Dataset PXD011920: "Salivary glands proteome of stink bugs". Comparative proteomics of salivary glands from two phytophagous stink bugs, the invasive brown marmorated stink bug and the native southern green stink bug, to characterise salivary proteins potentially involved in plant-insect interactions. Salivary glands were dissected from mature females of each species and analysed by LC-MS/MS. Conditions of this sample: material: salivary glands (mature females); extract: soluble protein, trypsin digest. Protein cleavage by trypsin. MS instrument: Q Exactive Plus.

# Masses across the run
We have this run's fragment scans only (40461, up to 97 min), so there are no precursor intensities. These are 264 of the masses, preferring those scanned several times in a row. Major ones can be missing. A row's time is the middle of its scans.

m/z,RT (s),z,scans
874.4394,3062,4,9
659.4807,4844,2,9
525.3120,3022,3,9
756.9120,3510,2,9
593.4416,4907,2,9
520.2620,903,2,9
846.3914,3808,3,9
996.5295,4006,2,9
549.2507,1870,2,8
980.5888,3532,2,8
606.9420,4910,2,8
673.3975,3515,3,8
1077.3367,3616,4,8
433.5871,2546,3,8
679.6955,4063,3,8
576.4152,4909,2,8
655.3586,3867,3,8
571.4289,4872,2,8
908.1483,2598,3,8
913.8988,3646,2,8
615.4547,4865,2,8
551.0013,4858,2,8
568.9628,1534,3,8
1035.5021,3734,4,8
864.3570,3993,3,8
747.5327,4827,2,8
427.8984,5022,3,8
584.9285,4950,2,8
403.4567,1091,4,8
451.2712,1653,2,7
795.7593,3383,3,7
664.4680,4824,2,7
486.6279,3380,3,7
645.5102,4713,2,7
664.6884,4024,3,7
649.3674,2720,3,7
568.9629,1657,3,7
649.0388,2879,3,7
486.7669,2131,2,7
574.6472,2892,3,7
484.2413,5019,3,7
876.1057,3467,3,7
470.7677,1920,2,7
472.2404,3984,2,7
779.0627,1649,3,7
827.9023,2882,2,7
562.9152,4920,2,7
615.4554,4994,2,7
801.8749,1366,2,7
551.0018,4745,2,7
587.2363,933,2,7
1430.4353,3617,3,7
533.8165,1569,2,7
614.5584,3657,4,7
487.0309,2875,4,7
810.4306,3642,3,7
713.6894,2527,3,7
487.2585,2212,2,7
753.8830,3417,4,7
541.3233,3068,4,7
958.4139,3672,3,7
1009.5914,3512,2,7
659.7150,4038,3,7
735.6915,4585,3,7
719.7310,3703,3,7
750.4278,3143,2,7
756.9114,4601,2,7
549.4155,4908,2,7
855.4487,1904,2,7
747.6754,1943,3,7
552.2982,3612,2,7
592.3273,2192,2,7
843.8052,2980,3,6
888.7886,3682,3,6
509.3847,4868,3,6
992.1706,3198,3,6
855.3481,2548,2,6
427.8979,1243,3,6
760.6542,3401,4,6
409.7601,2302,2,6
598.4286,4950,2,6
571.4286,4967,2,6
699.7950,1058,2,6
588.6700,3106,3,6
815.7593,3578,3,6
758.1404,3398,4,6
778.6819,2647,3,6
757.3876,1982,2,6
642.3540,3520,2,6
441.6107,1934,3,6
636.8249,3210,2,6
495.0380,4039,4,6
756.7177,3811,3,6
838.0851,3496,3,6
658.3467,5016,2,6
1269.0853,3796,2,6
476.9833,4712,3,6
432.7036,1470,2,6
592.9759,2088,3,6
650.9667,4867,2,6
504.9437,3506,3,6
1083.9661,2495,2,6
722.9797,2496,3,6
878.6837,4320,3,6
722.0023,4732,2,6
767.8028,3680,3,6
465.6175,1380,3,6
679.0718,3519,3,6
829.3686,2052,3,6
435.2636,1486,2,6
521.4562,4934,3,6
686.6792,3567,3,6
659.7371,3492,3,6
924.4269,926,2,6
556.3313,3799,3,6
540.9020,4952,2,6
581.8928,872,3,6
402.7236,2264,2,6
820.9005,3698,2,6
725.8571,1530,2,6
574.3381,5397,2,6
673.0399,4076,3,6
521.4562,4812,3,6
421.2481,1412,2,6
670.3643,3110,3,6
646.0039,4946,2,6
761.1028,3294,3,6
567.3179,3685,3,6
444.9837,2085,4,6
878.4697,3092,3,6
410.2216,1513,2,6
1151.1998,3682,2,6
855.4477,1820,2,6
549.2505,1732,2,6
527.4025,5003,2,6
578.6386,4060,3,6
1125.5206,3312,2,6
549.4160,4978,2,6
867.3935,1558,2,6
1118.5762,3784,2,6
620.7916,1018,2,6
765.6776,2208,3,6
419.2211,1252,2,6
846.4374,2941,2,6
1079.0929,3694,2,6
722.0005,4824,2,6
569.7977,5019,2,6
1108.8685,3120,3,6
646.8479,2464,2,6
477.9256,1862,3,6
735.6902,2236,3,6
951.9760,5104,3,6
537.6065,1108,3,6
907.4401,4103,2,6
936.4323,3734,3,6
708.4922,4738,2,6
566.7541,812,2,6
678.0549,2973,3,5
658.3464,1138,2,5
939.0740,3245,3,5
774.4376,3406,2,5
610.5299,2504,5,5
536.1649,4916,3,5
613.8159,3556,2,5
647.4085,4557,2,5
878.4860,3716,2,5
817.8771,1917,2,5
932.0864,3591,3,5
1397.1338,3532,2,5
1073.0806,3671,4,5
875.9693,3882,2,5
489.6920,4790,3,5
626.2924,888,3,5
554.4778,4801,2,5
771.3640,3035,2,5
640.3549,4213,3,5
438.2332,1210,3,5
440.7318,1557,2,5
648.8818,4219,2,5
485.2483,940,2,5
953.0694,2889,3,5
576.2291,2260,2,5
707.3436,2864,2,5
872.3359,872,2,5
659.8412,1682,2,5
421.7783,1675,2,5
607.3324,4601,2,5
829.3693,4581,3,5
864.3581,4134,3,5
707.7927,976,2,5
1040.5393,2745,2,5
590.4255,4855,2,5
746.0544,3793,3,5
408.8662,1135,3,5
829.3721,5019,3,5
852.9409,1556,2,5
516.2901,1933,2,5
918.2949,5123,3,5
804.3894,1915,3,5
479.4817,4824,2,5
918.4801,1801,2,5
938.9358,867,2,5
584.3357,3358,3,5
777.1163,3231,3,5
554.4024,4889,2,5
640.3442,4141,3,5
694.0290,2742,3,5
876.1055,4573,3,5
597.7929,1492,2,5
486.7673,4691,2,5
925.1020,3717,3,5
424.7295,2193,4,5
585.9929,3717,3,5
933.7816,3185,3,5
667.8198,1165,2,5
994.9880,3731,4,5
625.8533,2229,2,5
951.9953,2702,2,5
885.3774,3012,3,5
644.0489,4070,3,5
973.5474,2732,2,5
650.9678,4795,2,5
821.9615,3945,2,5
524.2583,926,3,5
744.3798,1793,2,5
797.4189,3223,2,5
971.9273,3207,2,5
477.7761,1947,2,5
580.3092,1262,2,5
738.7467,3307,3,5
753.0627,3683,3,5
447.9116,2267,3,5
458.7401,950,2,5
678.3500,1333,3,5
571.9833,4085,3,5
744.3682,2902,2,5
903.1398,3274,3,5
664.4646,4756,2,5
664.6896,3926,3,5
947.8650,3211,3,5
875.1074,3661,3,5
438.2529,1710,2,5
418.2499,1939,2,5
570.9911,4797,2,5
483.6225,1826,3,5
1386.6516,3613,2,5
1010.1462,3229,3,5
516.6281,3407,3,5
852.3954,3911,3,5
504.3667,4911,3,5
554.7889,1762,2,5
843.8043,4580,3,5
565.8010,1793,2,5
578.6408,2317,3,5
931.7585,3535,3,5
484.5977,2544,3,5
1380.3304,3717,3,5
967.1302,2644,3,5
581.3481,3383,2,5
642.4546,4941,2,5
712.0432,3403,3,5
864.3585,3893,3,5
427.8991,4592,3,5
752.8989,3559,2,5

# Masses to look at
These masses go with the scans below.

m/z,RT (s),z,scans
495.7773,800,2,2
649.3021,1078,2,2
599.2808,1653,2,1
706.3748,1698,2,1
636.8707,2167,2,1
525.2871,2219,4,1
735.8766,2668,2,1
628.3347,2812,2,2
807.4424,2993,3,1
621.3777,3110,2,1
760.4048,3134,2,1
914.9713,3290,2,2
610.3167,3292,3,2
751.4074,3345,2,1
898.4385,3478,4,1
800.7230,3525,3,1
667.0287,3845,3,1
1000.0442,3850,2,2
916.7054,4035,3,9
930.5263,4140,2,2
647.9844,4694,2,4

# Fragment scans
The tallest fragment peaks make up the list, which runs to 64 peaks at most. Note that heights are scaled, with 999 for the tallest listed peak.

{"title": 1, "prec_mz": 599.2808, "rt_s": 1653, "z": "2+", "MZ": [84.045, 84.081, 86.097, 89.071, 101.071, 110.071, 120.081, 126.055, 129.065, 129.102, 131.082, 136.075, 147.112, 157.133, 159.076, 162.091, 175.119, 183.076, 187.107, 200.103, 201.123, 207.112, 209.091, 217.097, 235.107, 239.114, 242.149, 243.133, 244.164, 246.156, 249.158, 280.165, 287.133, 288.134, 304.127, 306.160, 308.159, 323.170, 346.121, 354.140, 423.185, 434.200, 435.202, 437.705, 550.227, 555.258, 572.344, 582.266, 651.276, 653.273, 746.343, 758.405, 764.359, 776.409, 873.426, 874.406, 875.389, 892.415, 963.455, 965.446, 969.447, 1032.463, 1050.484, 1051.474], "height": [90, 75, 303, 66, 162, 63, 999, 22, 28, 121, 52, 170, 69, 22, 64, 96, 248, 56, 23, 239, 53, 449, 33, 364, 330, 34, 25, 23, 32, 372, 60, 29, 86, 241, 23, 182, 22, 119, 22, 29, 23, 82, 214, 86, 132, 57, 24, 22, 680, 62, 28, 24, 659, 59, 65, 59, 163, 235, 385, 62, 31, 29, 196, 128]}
Best match: FSAQLTDEMR
Assignment confidence: secure, 99%
Identified fragments: 175.119: y1; 306.160: y2; 435.202: y3; 550.227: y4; 651.276: y5; 764.359: y6; 963.455: y8; 1050.484: y9; 235.107: b2; 434.200: b4; 437.705: y7-H2O^2; 217.097: b2-H2O; 288.134: b3-H2O; 207.112: a2; 131.082: internal SA-CO; 159.076: internal SA; 200.103: internal AQ; 242.149: internal QL; 287.133: internal SAQ; 346.121: internal TDE; 84.045: E-H2O immonium; 86.097: L/I immonium; 101.071: Q immonium; 120.081: F immonium

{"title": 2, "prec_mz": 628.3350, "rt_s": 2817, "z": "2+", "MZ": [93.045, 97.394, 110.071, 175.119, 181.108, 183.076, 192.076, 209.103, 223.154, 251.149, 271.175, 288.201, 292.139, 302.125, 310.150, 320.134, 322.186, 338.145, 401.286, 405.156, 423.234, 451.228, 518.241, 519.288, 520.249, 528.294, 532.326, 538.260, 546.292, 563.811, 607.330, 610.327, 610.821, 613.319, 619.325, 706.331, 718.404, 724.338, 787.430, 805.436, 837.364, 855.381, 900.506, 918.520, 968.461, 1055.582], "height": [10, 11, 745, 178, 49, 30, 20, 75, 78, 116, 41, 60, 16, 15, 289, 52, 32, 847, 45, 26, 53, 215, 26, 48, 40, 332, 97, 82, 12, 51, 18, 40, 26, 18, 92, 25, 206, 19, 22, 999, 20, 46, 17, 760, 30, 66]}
Best match: [Acetyl]-SAHLSWMIIR
Assignment confidence: secure, 99%
Identified fragments: 175.119: y1; 288.201: y2; 401.286: y3; 532.326: y4; 718.404: y5; 805.436: y6; 918.520: y7; 1055.582: y8; 528.294: y8^2; 563.811: y9^2; 338.145: b3; 451.228: b4; 538.260: b5; 724.338: b6; 855.381: b7; 968.461: b8; 271.175: y2-NH3; 787.430: y6-H2O; 900.506: y7-H2O; 519.288: y8-H2O^2; 183.076: b2-H2O; 320.134: b3-H2O; 520.249: b5-H2O; 706.331: b6-H2O; 837.364: b7-H2O; 310.150: a3; 423.234: a4; 619.325: prec-H2O^2; 181.108: internal AH-CO; 209.103: internal AH; 223.154: internal HL-CO; 251.149: internal HL; 322.186: internal AHL; 405.156: internal SWM; 518.241: internal LSWM; 110.071: H immonium

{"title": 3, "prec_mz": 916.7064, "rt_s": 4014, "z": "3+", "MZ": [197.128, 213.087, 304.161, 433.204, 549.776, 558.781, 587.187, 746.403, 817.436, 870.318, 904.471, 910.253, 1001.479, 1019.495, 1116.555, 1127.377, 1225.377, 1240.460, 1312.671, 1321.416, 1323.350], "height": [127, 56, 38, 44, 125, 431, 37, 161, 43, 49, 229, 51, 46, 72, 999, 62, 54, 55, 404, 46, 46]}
Best match: unknown

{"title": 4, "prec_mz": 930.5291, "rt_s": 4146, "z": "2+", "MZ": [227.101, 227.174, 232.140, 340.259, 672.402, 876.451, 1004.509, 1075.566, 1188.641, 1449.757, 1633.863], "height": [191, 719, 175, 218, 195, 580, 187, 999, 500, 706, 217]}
Best match: ILLANFLAQTEALMVGR
Assignment confidence: probable, 90%
Identified fragments: 232.140: y2; 876.451: y8; 1004.509: y9; 1075.566: y10; 1188.641: y11; 1449.757: y13; 1633.863: y15; 227.174: b2; 340.259: b3; 672.402: b6

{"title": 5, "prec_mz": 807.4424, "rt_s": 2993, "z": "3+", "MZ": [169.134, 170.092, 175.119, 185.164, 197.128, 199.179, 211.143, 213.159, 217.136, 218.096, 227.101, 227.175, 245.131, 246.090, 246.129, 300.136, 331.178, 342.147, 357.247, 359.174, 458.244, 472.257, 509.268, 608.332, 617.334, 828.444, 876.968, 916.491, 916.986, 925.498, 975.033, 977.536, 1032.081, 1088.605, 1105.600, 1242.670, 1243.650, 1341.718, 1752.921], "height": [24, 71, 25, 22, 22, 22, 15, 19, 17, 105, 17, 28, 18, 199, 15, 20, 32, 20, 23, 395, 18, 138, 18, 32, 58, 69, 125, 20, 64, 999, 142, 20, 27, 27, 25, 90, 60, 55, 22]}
Best match: NMLIVPPGSGIVHQVNLEYLAR
Assignment confidence: secure, 99%
Identified fragments: 175.119: y1; 977.536: y8; 1105.600: y9; 1242.670: y10; 1341.718: y11; 828.444: y15^2; 1752.921: y16; 876.968: y16^2; 925.498: y17^2; 975.033: y18^2; 246.090: b2; 359.174: b3; 472.257: b4; 916.491: y17-H2O^2; 916.986: y17-NH3^2; 342.147: b3-NH3; 218.096: a2; 331.178: a3; 169.134: internal VP-CO; 185.164: internal IV-CO; 197.128: internal VP; 199.179: internal LI-CO; 213.159: internal IV; 217.136: internal ML-CO; 227.175: internal LI; 245.131: internal ML; 509.268: internal PPGSGI

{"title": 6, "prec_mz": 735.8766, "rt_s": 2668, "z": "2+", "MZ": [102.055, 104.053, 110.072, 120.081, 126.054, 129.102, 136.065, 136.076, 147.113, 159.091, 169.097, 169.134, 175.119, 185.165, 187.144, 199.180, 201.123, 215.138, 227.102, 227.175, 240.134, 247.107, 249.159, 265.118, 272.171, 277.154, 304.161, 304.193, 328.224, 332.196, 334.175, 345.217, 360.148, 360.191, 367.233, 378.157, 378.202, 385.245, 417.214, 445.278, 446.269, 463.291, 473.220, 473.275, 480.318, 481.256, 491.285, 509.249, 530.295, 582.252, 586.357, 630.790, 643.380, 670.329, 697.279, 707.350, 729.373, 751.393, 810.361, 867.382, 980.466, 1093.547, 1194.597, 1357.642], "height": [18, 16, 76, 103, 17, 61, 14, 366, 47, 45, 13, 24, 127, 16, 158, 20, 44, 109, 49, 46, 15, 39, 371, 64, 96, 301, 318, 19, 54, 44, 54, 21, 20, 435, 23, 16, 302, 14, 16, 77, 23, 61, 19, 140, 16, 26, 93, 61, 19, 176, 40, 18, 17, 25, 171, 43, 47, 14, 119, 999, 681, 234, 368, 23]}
Best match: IYTILGIDYDER
Assignment confidence: secure, 99%
Identified fragments: 175.119: y1; 304.161: y2; 582.252: y4; 697.279: y5; 810.361: y6; 867.382: y7; 980.466: y8; 1093.547: y9; 1194.597: y10; 277.154: b2; 378.202: b3; 491.285: b4; 670.329: y11-H2O^2; 360.191: b3-H2O; 473.275: b4-H2O; 586.357: b5-H2O; 643.380: b6-H2O; 249.159: a2; 463.291: a4; 187.144: internal TI-CO; 199.180: internal IL-CO; 215.138: internal TI; 227.175: internal IL; 247.107: internal YT-H2O; 265.118: internal YT; 328.224: internal TIL; 385.245: internal TILG; 102.055: E immonium; 136.076: Y immonium

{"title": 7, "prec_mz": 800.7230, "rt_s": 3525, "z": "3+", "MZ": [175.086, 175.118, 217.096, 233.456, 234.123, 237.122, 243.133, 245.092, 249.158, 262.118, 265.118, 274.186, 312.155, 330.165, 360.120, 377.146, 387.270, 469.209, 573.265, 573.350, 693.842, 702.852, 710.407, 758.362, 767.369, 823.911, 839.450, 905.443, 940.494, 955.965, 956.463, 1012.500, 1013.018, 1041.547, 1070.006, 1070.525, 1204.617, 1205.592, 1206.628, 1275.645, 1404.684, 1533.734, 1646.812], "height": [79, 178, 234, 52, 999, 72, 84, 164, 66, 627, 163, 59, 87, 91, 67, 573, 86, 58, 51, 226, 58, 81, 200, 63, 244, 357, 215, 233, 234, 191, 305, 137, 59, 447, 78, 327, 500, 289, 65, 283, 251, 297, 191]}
Best match: NFDLTYLEEAYTTEHWLVR
Assignment confidence: secure, 99%
Identified fragments: 175.118: y1; 274.186: y2; 387.270: y3; 573.350: y4; 710.407: y5; 839.450: y6; 940.494: y7; 1041.547: y8; 1204.617: y9; 1275.645: y10; 1404.684: y11; 702.852: y11^2; 1533.734: y12; 767.369: y12^2; 1646.812: y13; 823.911: y13^2; 905.443: y14^2; 955.965: y15^2; 1012.500: y16^2; 1070.006: y17^2; 262.118: b2; 377.146: b3; 693.842: y11-H2O^2; 758.362: y12-H2O^2; 245.092: b2-NH3; 360.120: b3-NH3; 573.265: b5-H2O; 234.123: a2; 237.122: internal TY-CO; 243.133: internal LE; 265.118: internal TY; 312.155: internal DLT-H2O; 330.165: internal DLT; 956.463: y15^2 isotope

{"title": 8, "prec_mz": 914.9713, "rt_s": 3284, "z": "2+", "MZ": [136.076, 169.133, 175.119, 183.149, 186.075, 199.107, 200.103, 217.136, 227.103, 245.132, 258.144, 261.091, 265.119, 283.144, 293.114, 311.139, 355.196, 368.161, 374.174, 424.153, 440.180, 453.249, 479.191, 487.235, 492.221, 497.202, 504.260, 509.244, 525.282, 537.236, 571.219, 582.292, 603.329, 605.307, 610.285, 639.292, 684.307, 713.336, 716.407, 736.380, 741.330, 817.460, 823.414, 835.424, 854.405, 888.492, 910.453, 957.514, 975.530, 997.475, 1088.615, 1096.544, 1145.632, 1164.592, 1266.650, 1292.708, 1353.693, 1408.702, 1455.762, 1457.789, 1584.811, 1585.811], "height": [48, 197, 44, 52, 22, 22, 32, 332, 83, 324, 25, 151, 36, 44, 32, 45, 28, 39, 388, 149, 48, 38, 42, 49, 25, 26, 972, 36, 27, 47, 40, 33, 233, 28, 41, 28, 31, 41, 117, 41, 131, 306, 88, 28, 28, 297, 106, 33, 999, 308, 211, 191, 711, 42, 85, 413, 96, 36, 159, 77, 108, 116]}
Best match: IMEYFGISATLVPTMR
Assignment confidence: secure, 99%
Identified fragments: 175.119: y1; 504.260: y4; 603.329: y5; 716.407: y6; 817.460: y7; 888.492: y8; 975.530: y9; 1088.615: y10; 1145.632: y11; 1292.708: y12; 1455.762: y13; 1584.811: y14; 245.132: b2; 374.174: b3; 537.236: b4; 684.307: b5; 741.330: b6; 854.405: b7; 487.235: y4-NH3; 957.514: y9-H2O; 217.136: a2; 509.244: a4; 713.336: a6; 199.107: internal PT; 258.144: internal GIS; 261.091: internal ME; 265.119: internal EY-CO; 283.144: internal YF-CO; 293.114: internal EY; 311.139: internal YF; 368.161: internal YFG; 424.153: internal MEY; 440.180: internal EYF; 497.202: internal EYFG; 571.219: internal MEYF; 136.076: Y immonium; 1585.811: y14 isotope

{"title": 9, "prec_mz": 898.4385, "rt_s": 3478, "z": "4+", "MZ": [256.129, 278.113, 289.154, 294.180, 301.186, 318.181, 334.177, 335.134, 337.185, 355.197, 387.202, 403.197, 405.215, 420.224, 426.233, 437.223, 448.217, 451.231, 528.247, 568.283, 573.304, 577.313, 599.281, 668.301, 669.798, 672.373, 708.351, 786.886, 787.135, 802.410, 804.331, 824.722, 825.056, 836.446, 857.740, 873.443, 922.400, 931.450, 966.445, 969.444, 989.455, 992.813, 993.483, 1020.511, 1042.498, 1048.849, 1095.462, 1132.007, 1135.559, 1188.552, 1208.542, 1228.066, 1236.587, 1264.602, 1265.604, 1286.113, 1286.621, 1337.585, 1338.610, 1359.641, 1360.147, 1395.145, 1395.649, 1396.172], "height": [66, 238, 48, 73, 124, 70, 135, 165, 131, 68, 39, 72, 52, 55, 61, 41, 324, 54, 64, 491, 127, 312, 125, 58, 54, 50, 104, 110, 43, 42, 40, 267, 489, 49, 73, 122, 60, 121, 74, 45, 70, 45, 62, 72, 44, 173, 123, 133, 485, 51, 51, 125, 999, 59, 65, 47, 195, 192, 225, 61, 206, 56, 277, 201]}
Best match: IGYNPASVAFVPISGWHGDNMLEPSDKMPWFK
Assignment confidence: probable, 90%
Identified fragments: 294.180: y2; 577.313: y4; 708.351: y5; 836.446: y6; 1135.559: y9; 568.283: y9^2; 1264.602: y10; 966.445: y16^2; 1236.587: y21^2; 824.722: y21^3; 1286.113: y22^2; 857.740: y22^3; 1359.641: y23^2; 1395.145: y24^2; 334.177: b3; 448.217: b4; 802.410: b8; 873.443: b9; 1020.511: b10; 1228.066: y21-NH3^2; 528.247: b5-NH3; 599.281: b6-NH3; 420.224: a4; 256.129: internal PAS; 278.113: internal YN; 318.181: internal VAF; 335.134: internal GYN; 355.197: internal PASV; 405.215: internal SVAF; 426.233: internal PASVA; 573.304: internal PASVAF; 825.056: y21^3 isotope; 1265.604: y10 isotope

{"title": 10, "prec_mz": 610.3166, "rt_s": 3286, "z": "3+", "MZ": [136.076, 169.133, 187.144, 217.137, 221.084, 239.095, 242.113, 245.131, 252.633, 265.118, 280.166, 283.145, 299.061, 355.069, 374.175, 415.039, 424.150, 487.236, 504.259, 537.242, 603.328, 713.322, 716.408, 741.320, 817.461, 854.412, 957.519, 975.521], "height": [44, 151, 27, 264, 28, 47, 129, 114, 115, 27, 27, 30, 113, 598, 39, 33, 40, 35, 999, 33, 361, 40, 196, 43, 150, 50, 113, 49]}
The same neutral mass as scan 8, at another charge and at about the same time. Shared peaks include scan 8's b4, b6, b7, y4, y5, y6, y7 and y9.
Best match: IMEYFGISATLVPTMR
Assignment confidence: secure, 99%
Identified fragments: 504.259: y4; 252.633: y4^2; 603.328: y5; 716.408: y6; 817.461: y7; 975.521: y9; 245.131: b2; 374.175: b3; 537.242: b4; 741.320: b6; 854.412: b7; 487.236: y4-NH3; 957.519: y9-H2O; 217.137: a2; 424.150: internal MEY; 136.076: Y immonium

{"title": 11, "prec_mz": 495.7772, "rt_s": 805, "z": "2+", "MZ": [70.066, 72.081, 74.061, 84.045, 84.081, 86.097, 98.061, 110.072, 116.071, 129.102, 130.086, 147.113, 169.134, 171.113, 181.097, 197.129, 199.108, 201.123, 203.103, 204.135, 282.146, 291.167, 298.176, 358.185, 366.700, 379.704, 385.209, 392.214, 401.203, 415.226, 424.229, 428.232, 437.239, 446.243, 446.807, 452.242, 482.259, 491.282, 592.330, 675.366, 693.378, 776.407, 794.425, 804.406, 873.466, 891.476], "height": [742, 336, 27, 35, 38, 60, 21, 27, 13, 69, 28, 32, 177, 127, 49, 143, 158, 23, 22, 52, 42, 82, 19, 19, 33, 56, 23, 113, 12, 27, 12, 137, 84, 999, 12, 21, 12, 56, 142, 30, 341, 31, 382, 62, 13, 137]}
Best match: VPTTTVTSGK
Assignment confidence: secure, 99%
Identified fragments: 147.113: y1; 204.135: y2; 291.167: y3; 392.214: y4; 491.282: y5; 592.330: y6; 693.378: y7; 794.425: y8; 891.476: y9; 446.243: y9^2; 197.129: b2; 298.176: b3; 129.102: y1-H2O; 130.086: y1-NH3; 675.366: y7-H2O; 873.466: y9-H2O; 437.239: y9-H2O^2; 482.259: b5-H2O; 169.134: a2; 171.113: internal PT-CO; 181.097: internal PT-H2O; 199.108: internal PT; 201.123: internal TV; 203.103: internal TT; 401.203: internal PTTT; 70.066: P immonium; 72.081: V immonium; 74.061: T immonium; 84.081: K-NH3 immonium

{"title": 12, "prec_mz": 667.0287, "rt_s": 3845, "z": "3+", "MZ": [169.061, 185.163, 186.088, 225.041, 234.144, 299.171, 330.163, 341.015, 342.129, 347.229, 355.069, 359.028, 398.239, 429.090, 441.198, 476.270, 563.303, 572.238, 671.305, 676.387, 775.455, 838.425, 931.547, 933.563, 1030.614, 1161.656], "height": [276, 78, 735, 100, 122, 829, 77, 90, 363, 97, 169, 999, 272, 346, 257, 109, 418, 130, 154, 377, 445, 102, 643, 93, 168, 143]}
Best match: GQLVPDEVMVGVVLSEISK
Assignment confidence: secure, 99%
Identified fragments: 234.144: y2; 347.229: y3; 476.270: y4; 563.303: y5; 676.387: y6; 775.455: y7; 931.547: y9; 1030.614: y10; 1161.656: y11; 186.088: b2; 299.171: b3; 398.239: b4; 838.425: b8; 169.061: b2-NH3; 330.163: internal LSE; 342.129: internal PDE; 441.198: internal VPDE; 572.238: internal PDEVM; 671.305: internal PDEVMV

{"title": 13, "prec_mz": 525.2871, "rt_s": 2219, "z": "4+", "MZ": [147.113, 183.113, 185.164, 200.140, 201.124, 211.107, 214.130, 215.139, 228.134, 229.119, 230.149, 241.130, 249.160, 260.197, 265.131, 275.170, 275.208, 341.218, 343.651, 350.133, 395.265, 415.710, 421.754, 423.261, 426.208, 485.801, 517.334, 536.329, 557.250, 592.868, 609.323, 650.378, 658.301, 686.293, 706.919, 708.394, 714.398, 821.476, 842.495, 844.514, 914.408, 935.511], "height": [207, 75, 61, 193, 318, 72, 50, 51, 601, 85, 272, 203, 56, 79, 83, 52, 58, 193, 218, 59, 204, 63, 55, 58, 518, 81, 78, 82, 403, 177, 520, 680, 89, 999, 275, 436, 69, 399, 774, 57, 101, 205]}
Best match: GRPDMELDLTKPLDELKK
Assignment confidence: secure, 99%
Identified fragments: 147.113: y1; 275.208: y2; 517.334: y4; 842.495: y7; 421.754: y7^2; 485.801: y8^2; 536.329: y9^2; 592.868: y10^2; 650.378: y11^2; 706.919: y12^2; 214.130: b2; 426.208: b4; 557.250: b5; 686.293: b6; 343.651: b6^2; 914.408: b8; 658.301: a6; 201.124: internal LD-CO; 215.139: internal LT; 229.119: internal LD; 230.149: internal TK
Apparently also in the isolation window: INLVGEYIK/2 at m/z 524.81, with 228.134: b2; 260.197: y2; 341.218: b3; 423.261: y3; 609.323: y5; 708.394: y6; 821.476: y7

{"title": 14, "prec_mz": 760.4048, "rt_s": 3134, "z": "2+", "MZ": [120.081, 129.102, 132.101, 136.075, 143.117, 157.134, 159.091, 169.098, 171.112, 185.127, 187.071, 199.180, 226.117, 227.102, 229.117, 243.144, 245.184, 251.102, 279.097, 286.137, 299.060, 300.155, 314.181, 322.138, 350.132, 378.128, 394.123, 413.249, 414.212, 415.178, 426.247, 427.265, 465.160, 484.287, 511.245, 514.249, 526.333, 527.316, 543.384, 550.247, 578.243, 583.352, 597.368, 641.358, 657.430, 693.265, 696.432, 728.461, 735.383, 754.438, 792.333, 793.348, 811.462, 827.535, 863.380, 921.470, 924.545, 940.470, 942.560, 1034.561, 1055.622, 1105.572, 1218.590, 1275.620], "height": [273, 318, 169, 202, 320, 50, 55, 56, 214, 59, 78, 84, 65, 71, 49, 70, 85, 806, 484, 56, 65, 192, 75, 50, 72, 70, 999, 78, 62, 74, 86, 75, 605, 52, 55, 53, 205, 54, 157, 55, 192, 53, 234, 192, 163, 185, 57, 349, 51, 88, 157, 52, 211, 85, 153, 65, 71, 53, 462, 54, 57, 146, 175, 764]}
Best match: DYDALDVANKIGII
Assignment confidence: secure, 99%
Identified fragments: 132.101: y1; 245.184: y2; 543.384: y5; 657.430: y6; 728.461: y7; 827.535: y8; 942.560: y9; 279.097: b2; 394.123: b3; 465.160: b4; 578.243: b5; 693.265: b6; 792.333: b7; 863.380: b8; 1218.590: b11; 1275.620: b12; 924.545: y9-H2O; 251.102: a2; 550.247: a5; 143.117: internal VA-CO; 157.134: internal AL-CO; 171.112: internal VA; 185.127: internal AL; 187.071: internal DA; 229.117: internal LD; 243.144: internal NK; 286.137: internal DVA; 300.155: internal DAL; 314.181: internal ANK; 350.132: internal YDA; 413.249: internal VANK; 415.178: internal DALD; 427.265: internal ANKI; 136.075: Y immonium

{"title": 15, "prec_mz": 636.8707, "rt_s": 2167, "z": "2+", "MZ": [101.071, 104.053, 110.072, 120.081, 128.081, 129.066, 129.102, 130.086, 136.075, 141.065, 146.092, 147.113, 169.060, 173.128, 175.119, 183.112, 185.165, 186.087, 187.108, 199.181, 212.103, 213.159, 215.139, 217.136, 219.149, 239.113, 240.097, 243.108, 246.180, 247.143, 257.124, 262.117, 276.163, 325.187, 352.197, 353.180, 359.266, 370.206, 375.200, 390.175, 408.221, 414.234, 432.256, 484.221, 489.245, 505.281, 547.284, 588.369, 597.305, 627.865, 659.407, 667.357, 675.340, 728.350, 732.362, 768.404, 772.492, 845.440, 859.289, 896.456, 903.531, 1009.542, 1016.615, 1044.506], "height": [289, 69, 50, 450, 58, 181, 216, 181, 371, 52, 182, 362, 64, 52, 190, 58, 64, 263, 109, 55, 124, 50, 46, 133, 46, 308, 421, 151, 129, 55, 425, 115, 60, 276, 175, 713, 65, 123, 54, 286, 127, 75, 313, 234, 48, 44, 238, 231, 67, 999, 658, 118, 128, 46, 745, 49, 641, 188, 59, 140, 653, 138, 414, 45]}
Best match: QQIMLATQLVK
Assignment confidence: secure, 99%
Identified fragments: 147.113: y1; 246.180: y2; 359.266: y3; 588.369: y5; 659.407: y6; 772.492: y7; 903.531: y8; 1016.615: y9; 257.124: b2; 370.206: b3; 129.102: y1-H2O; 130.086: y1-NH3; 239.113: b2-H2O; 240.097: b2-NH3; 352.197: b3-H2O; 353.180: b3-NH3; 484.221: b4-NH3; 597.305: b5-NH3; 667.357: b6-H2O; 768.404: b7-H2O; 896.456: b8-H2O; 1009.542: b9-H2O; 101.071: a1; 627.865: prec-H2O^2; 185.165: internal LV-CO; 213.159: internal LV; 414.234: internal LATQ; 104.053: M immonium

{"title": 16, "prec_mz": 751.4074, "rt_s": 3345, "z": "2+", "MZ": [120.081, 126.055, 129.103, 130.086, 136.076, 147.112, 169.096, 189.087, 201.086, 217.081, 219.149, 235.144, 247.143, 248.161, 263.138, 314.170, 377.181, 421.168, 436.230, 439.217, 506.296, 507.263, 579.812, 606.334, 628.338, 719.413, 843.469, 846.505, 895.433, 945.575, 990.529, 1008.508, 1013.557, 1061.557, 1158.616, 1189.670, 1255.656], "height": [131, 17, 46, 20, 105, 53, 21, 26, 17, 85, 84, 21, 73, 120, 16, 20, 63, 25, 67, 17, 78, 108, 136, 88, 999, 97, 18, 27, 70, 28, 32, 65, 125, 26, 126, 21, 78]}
Best match: VFPPAFYFTAITK
Assignment confidence: secure, 99%
Identified fragments: 147.112: y1; 248.161: y2; 990.529: y8; 1061.557: y9; 1158.616: y10; 579.812: y10^2; 1255.656: y11; 628.338: y11^2; 247.143: b2; 129.103: y1-H2O; 130.086: y1-NH3; 219.149: a2; 169.096: internal PA; 120.081: F immonium; 136.076: Y immonium
Apparently also in the isolation window: DGC[Carbamidomethyl]LNFIEENDEVLVAGFGR/3 at m/z 752.02, with 436.230: y4; 507.263: y5; 606.334: y6; 719.413: y7

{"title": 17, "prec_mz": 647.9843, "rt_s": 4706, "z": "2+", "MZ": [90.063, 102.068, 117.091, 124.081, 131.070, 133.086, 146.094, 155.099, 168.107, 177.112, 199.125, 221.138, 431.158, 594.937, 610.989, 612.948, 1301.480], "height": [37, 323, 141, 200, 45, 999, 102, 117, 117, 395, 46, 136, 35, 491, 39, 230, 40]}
Best match: unassigned

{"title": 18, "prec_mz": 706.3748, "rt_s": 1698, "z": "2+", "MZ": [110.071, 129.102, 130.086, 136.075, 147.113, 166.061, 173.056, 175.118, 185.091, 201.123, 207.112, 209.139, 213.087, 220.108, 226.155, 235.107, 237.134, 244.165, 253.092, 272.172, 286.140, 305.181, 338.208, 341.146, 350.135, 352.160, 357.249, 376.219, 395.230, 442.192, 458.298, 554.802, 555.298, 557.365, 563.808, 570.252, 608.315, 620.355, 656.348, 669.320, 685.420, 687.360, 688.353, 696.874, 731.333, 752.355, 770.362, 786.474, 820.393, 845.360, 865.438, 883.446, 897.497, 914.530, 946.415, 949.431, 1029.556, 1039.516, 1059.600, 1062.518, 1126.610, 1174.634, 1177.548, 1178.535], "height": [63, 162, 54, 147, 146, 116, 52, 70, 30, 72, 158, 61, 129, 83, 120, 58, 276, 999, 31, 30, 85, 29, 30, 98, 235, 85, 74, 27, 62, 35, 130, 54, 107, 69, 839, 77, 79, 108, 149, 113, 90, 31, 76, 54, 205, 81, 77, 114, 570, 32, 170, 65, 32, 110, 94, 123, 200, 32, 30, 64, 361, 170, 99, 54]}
Best match: GDIPDQTQVTIPK
Assignment confidence: secure, 99%
Identified fragments: 147.113: y1; 244.165: y2; 357.249: y3; 458.298: y4; 557.365: y5; 685.420: y6; 786.474: y7; 914.530: y8; 1029.556: y9; 1126.610: y10; 563.808: y10^2; 620.355: y11^2; 173.056: b2; 286.140: b3; 129.102: y1-H2O; 130.086: y1-NH3; 226.155: y2-H2O; 897.497: y8-NH3; 554.802: y10-H2O^2; 555.298: y10-NH3^2; 185.091: internal PD-CO; 201.123: internal VT; 213.087: internal PD; 341.146: internal PDQ; 442.192: internal PDQT; 570.252: internal PDQTQ; 669.320: internal PDQTQV
Apparently also in the isolation window: VHDTIQLDIATGK/2 at m/z 705.88, with 237.134: b2; 305.181: y3; 352.160: b3; 376.219: y4; 1059.600: y10; 1174.634: y11

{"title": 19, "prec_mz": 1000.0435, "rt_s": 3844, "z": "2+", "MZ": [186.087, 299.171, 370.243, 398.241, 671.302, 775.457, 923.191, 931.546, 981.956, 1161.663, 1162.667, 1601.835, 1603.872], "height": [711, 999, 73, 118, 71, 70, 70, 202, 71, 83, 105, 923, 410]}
Same neutral mass as scan 12, at another charge and at about the same time. Recurring here: that scan's b2, b3, b4, y7, y9 and y11.
Best match: GQLVPDEVMVGVVLSEISK
Assignment confidence: probable, 90%
Identified fragments: 775.457: y7; 931.546: y9; 1161.663: y11; 1601.835: y15; 186.087: b2; 299.171: b3; 398.241: b4; 370.243: a4; 1162.667: y11 isotope

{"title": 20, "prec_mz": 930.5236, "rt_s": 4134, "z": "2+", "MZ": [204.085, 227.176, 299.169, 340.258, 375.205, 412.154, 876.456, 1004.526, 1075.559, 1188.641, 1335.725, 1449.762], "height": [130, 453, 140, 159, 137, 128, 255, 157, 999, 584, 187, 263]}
Same precursor as scan 4 and at about the same time. Recurring here: scan 4's b2, b3, y8, y9, y10, y11 and y13.
Best match: ILLANFLAQTEALMVGR
Assignment confidence: secure, 99%
Identified fragments: 876.456: y8; 1004.526: y9; 1075.559: y10; 1188.641: y11; 1335.725: y12; 1449.762: y13; 227.176: b2; 340.258: b3; 299.169: internal LAN; 375.205: internal NFL

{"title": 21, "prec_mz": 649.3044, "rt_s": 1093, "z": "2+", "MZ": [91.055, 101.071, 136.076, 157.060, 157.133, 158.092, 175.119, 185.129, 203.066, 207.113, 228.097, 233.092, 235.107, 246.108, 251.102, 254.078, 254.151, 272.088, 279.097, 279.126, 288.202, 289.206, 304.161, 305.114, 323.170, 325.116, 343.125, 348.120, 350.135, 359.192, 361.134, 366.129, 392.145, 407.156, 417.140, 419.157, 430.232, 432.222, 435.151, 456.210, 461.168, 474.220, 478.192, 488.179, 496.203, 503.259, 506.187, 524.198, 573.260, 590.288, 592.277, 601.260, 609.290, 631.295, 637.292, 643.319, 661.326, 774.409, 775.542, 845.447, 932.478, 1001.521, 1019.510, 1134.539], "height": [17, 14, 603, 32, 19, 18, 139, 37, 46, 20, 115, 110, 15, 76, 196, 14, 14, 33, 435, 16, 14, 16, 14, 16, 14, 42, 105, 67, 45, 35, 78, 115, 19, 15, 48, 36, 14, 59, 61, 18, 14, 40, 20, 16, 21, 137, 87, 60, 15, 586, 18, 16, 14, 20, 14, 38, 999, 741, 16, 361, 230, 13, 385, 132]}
Best match: YDSSAIASAQER
Assignment confidence: secure, 99%
Identified fragments: 175.119: y1; 304.161: y2; 432.222: y3; 503.259: y4; 590.288: y5; 661.326: y6; 774.409: y7; 845.447: y8; 932.478: y9; 1019.510: y10; 1134.539: y11; 279.097: b2; 366.129: b3; 524.198: b5; 158.092: y1-NH3; 573.260: y5-NH3; 643.319: y6-H2O; 348.120: b3-H2O; 435.151: b4-H2O; 506.187: b5-H2O; 251.102: a2; 496.203: a5; 157.133: internal AI-CO; 185.129: internal AI; 203.066: internal DS; 228.097: internal SSA-H2O; 246.108: internal SSA; 359.192: internal SSAI; 361.134: internal DSSA; 101.071: Q immonium; 136.076: Y immonium

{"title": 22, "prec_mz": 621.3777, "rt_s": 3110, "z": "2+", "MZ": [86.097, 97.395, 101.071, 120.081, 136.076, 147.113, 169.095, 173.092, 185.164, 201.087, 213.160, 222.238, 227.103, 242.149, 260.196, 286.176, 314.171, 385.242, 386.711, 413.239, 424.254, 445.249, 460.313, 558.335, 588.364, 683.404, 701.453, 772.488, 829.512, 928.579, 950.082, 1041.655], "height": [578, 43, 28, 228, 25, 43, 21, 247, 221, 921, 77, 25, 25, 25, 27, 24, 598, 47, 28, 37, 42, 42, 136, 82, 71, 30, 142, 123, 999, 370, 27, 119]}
Best match: AELVGALQSLLK
Assignment confidence: secure, 99%
Identified fragments: 147.113: y1; 260.196: y2; 460.313: y4; 588.364: y5; 701.453: y6; 772.488: y7; 829.512: y8; 928.579: y9; 1041.655: y10; 201.087: b2; 314.171: b3; 413.239: b4; 173.092: a2; 286.176: a3; 385.242: a4; 185.164: internal LV-CO; 213.160: internal LV; 242.149: internal LQ; 86.097: L/I immonium; 101.071: Q immonium

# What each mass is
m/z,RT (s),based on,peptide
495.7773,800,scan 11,VPTTTVTSGK
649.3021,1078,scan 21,YDSSAIASAQER
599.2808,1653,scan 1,FSAQLTDEMR
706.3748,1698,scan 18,GDIPDQTQVTIPK
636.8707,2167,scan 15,QQIMLATQLVK
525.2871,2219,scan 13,GRPDMELDLTKPLDELKK
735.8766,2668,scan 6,IYTILGIDYDER
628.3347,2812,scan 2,[Acetyl]-SAHLSWMIIR
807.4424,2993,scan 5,NMLIVPPGSGIVHQVNLEYLAR
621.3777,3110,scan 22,AELVGALQSLLK
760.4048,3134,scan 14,DYDALDVANKIGII
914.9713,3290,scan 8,IMEYFGISATLVPTMR
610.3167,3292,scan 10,IMEYFGISATLVPTMR
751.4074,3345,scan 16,VFPPAFYFTAITK
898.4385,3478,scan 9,IGYNPASVAFVPISGWHGDNMLEPSDKMPWFK
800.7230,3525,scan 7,NFDLTYLEEAYTTEHWLVR
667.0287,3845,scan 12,GQLVPDEVMVGVVLSEISK
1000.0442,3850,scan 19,GQLVPDEVMVGVVLSEISK
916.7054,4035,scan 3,unknown
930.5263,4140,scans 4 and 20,ILLANFLAQTEALMVGR
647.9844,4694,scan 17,unknown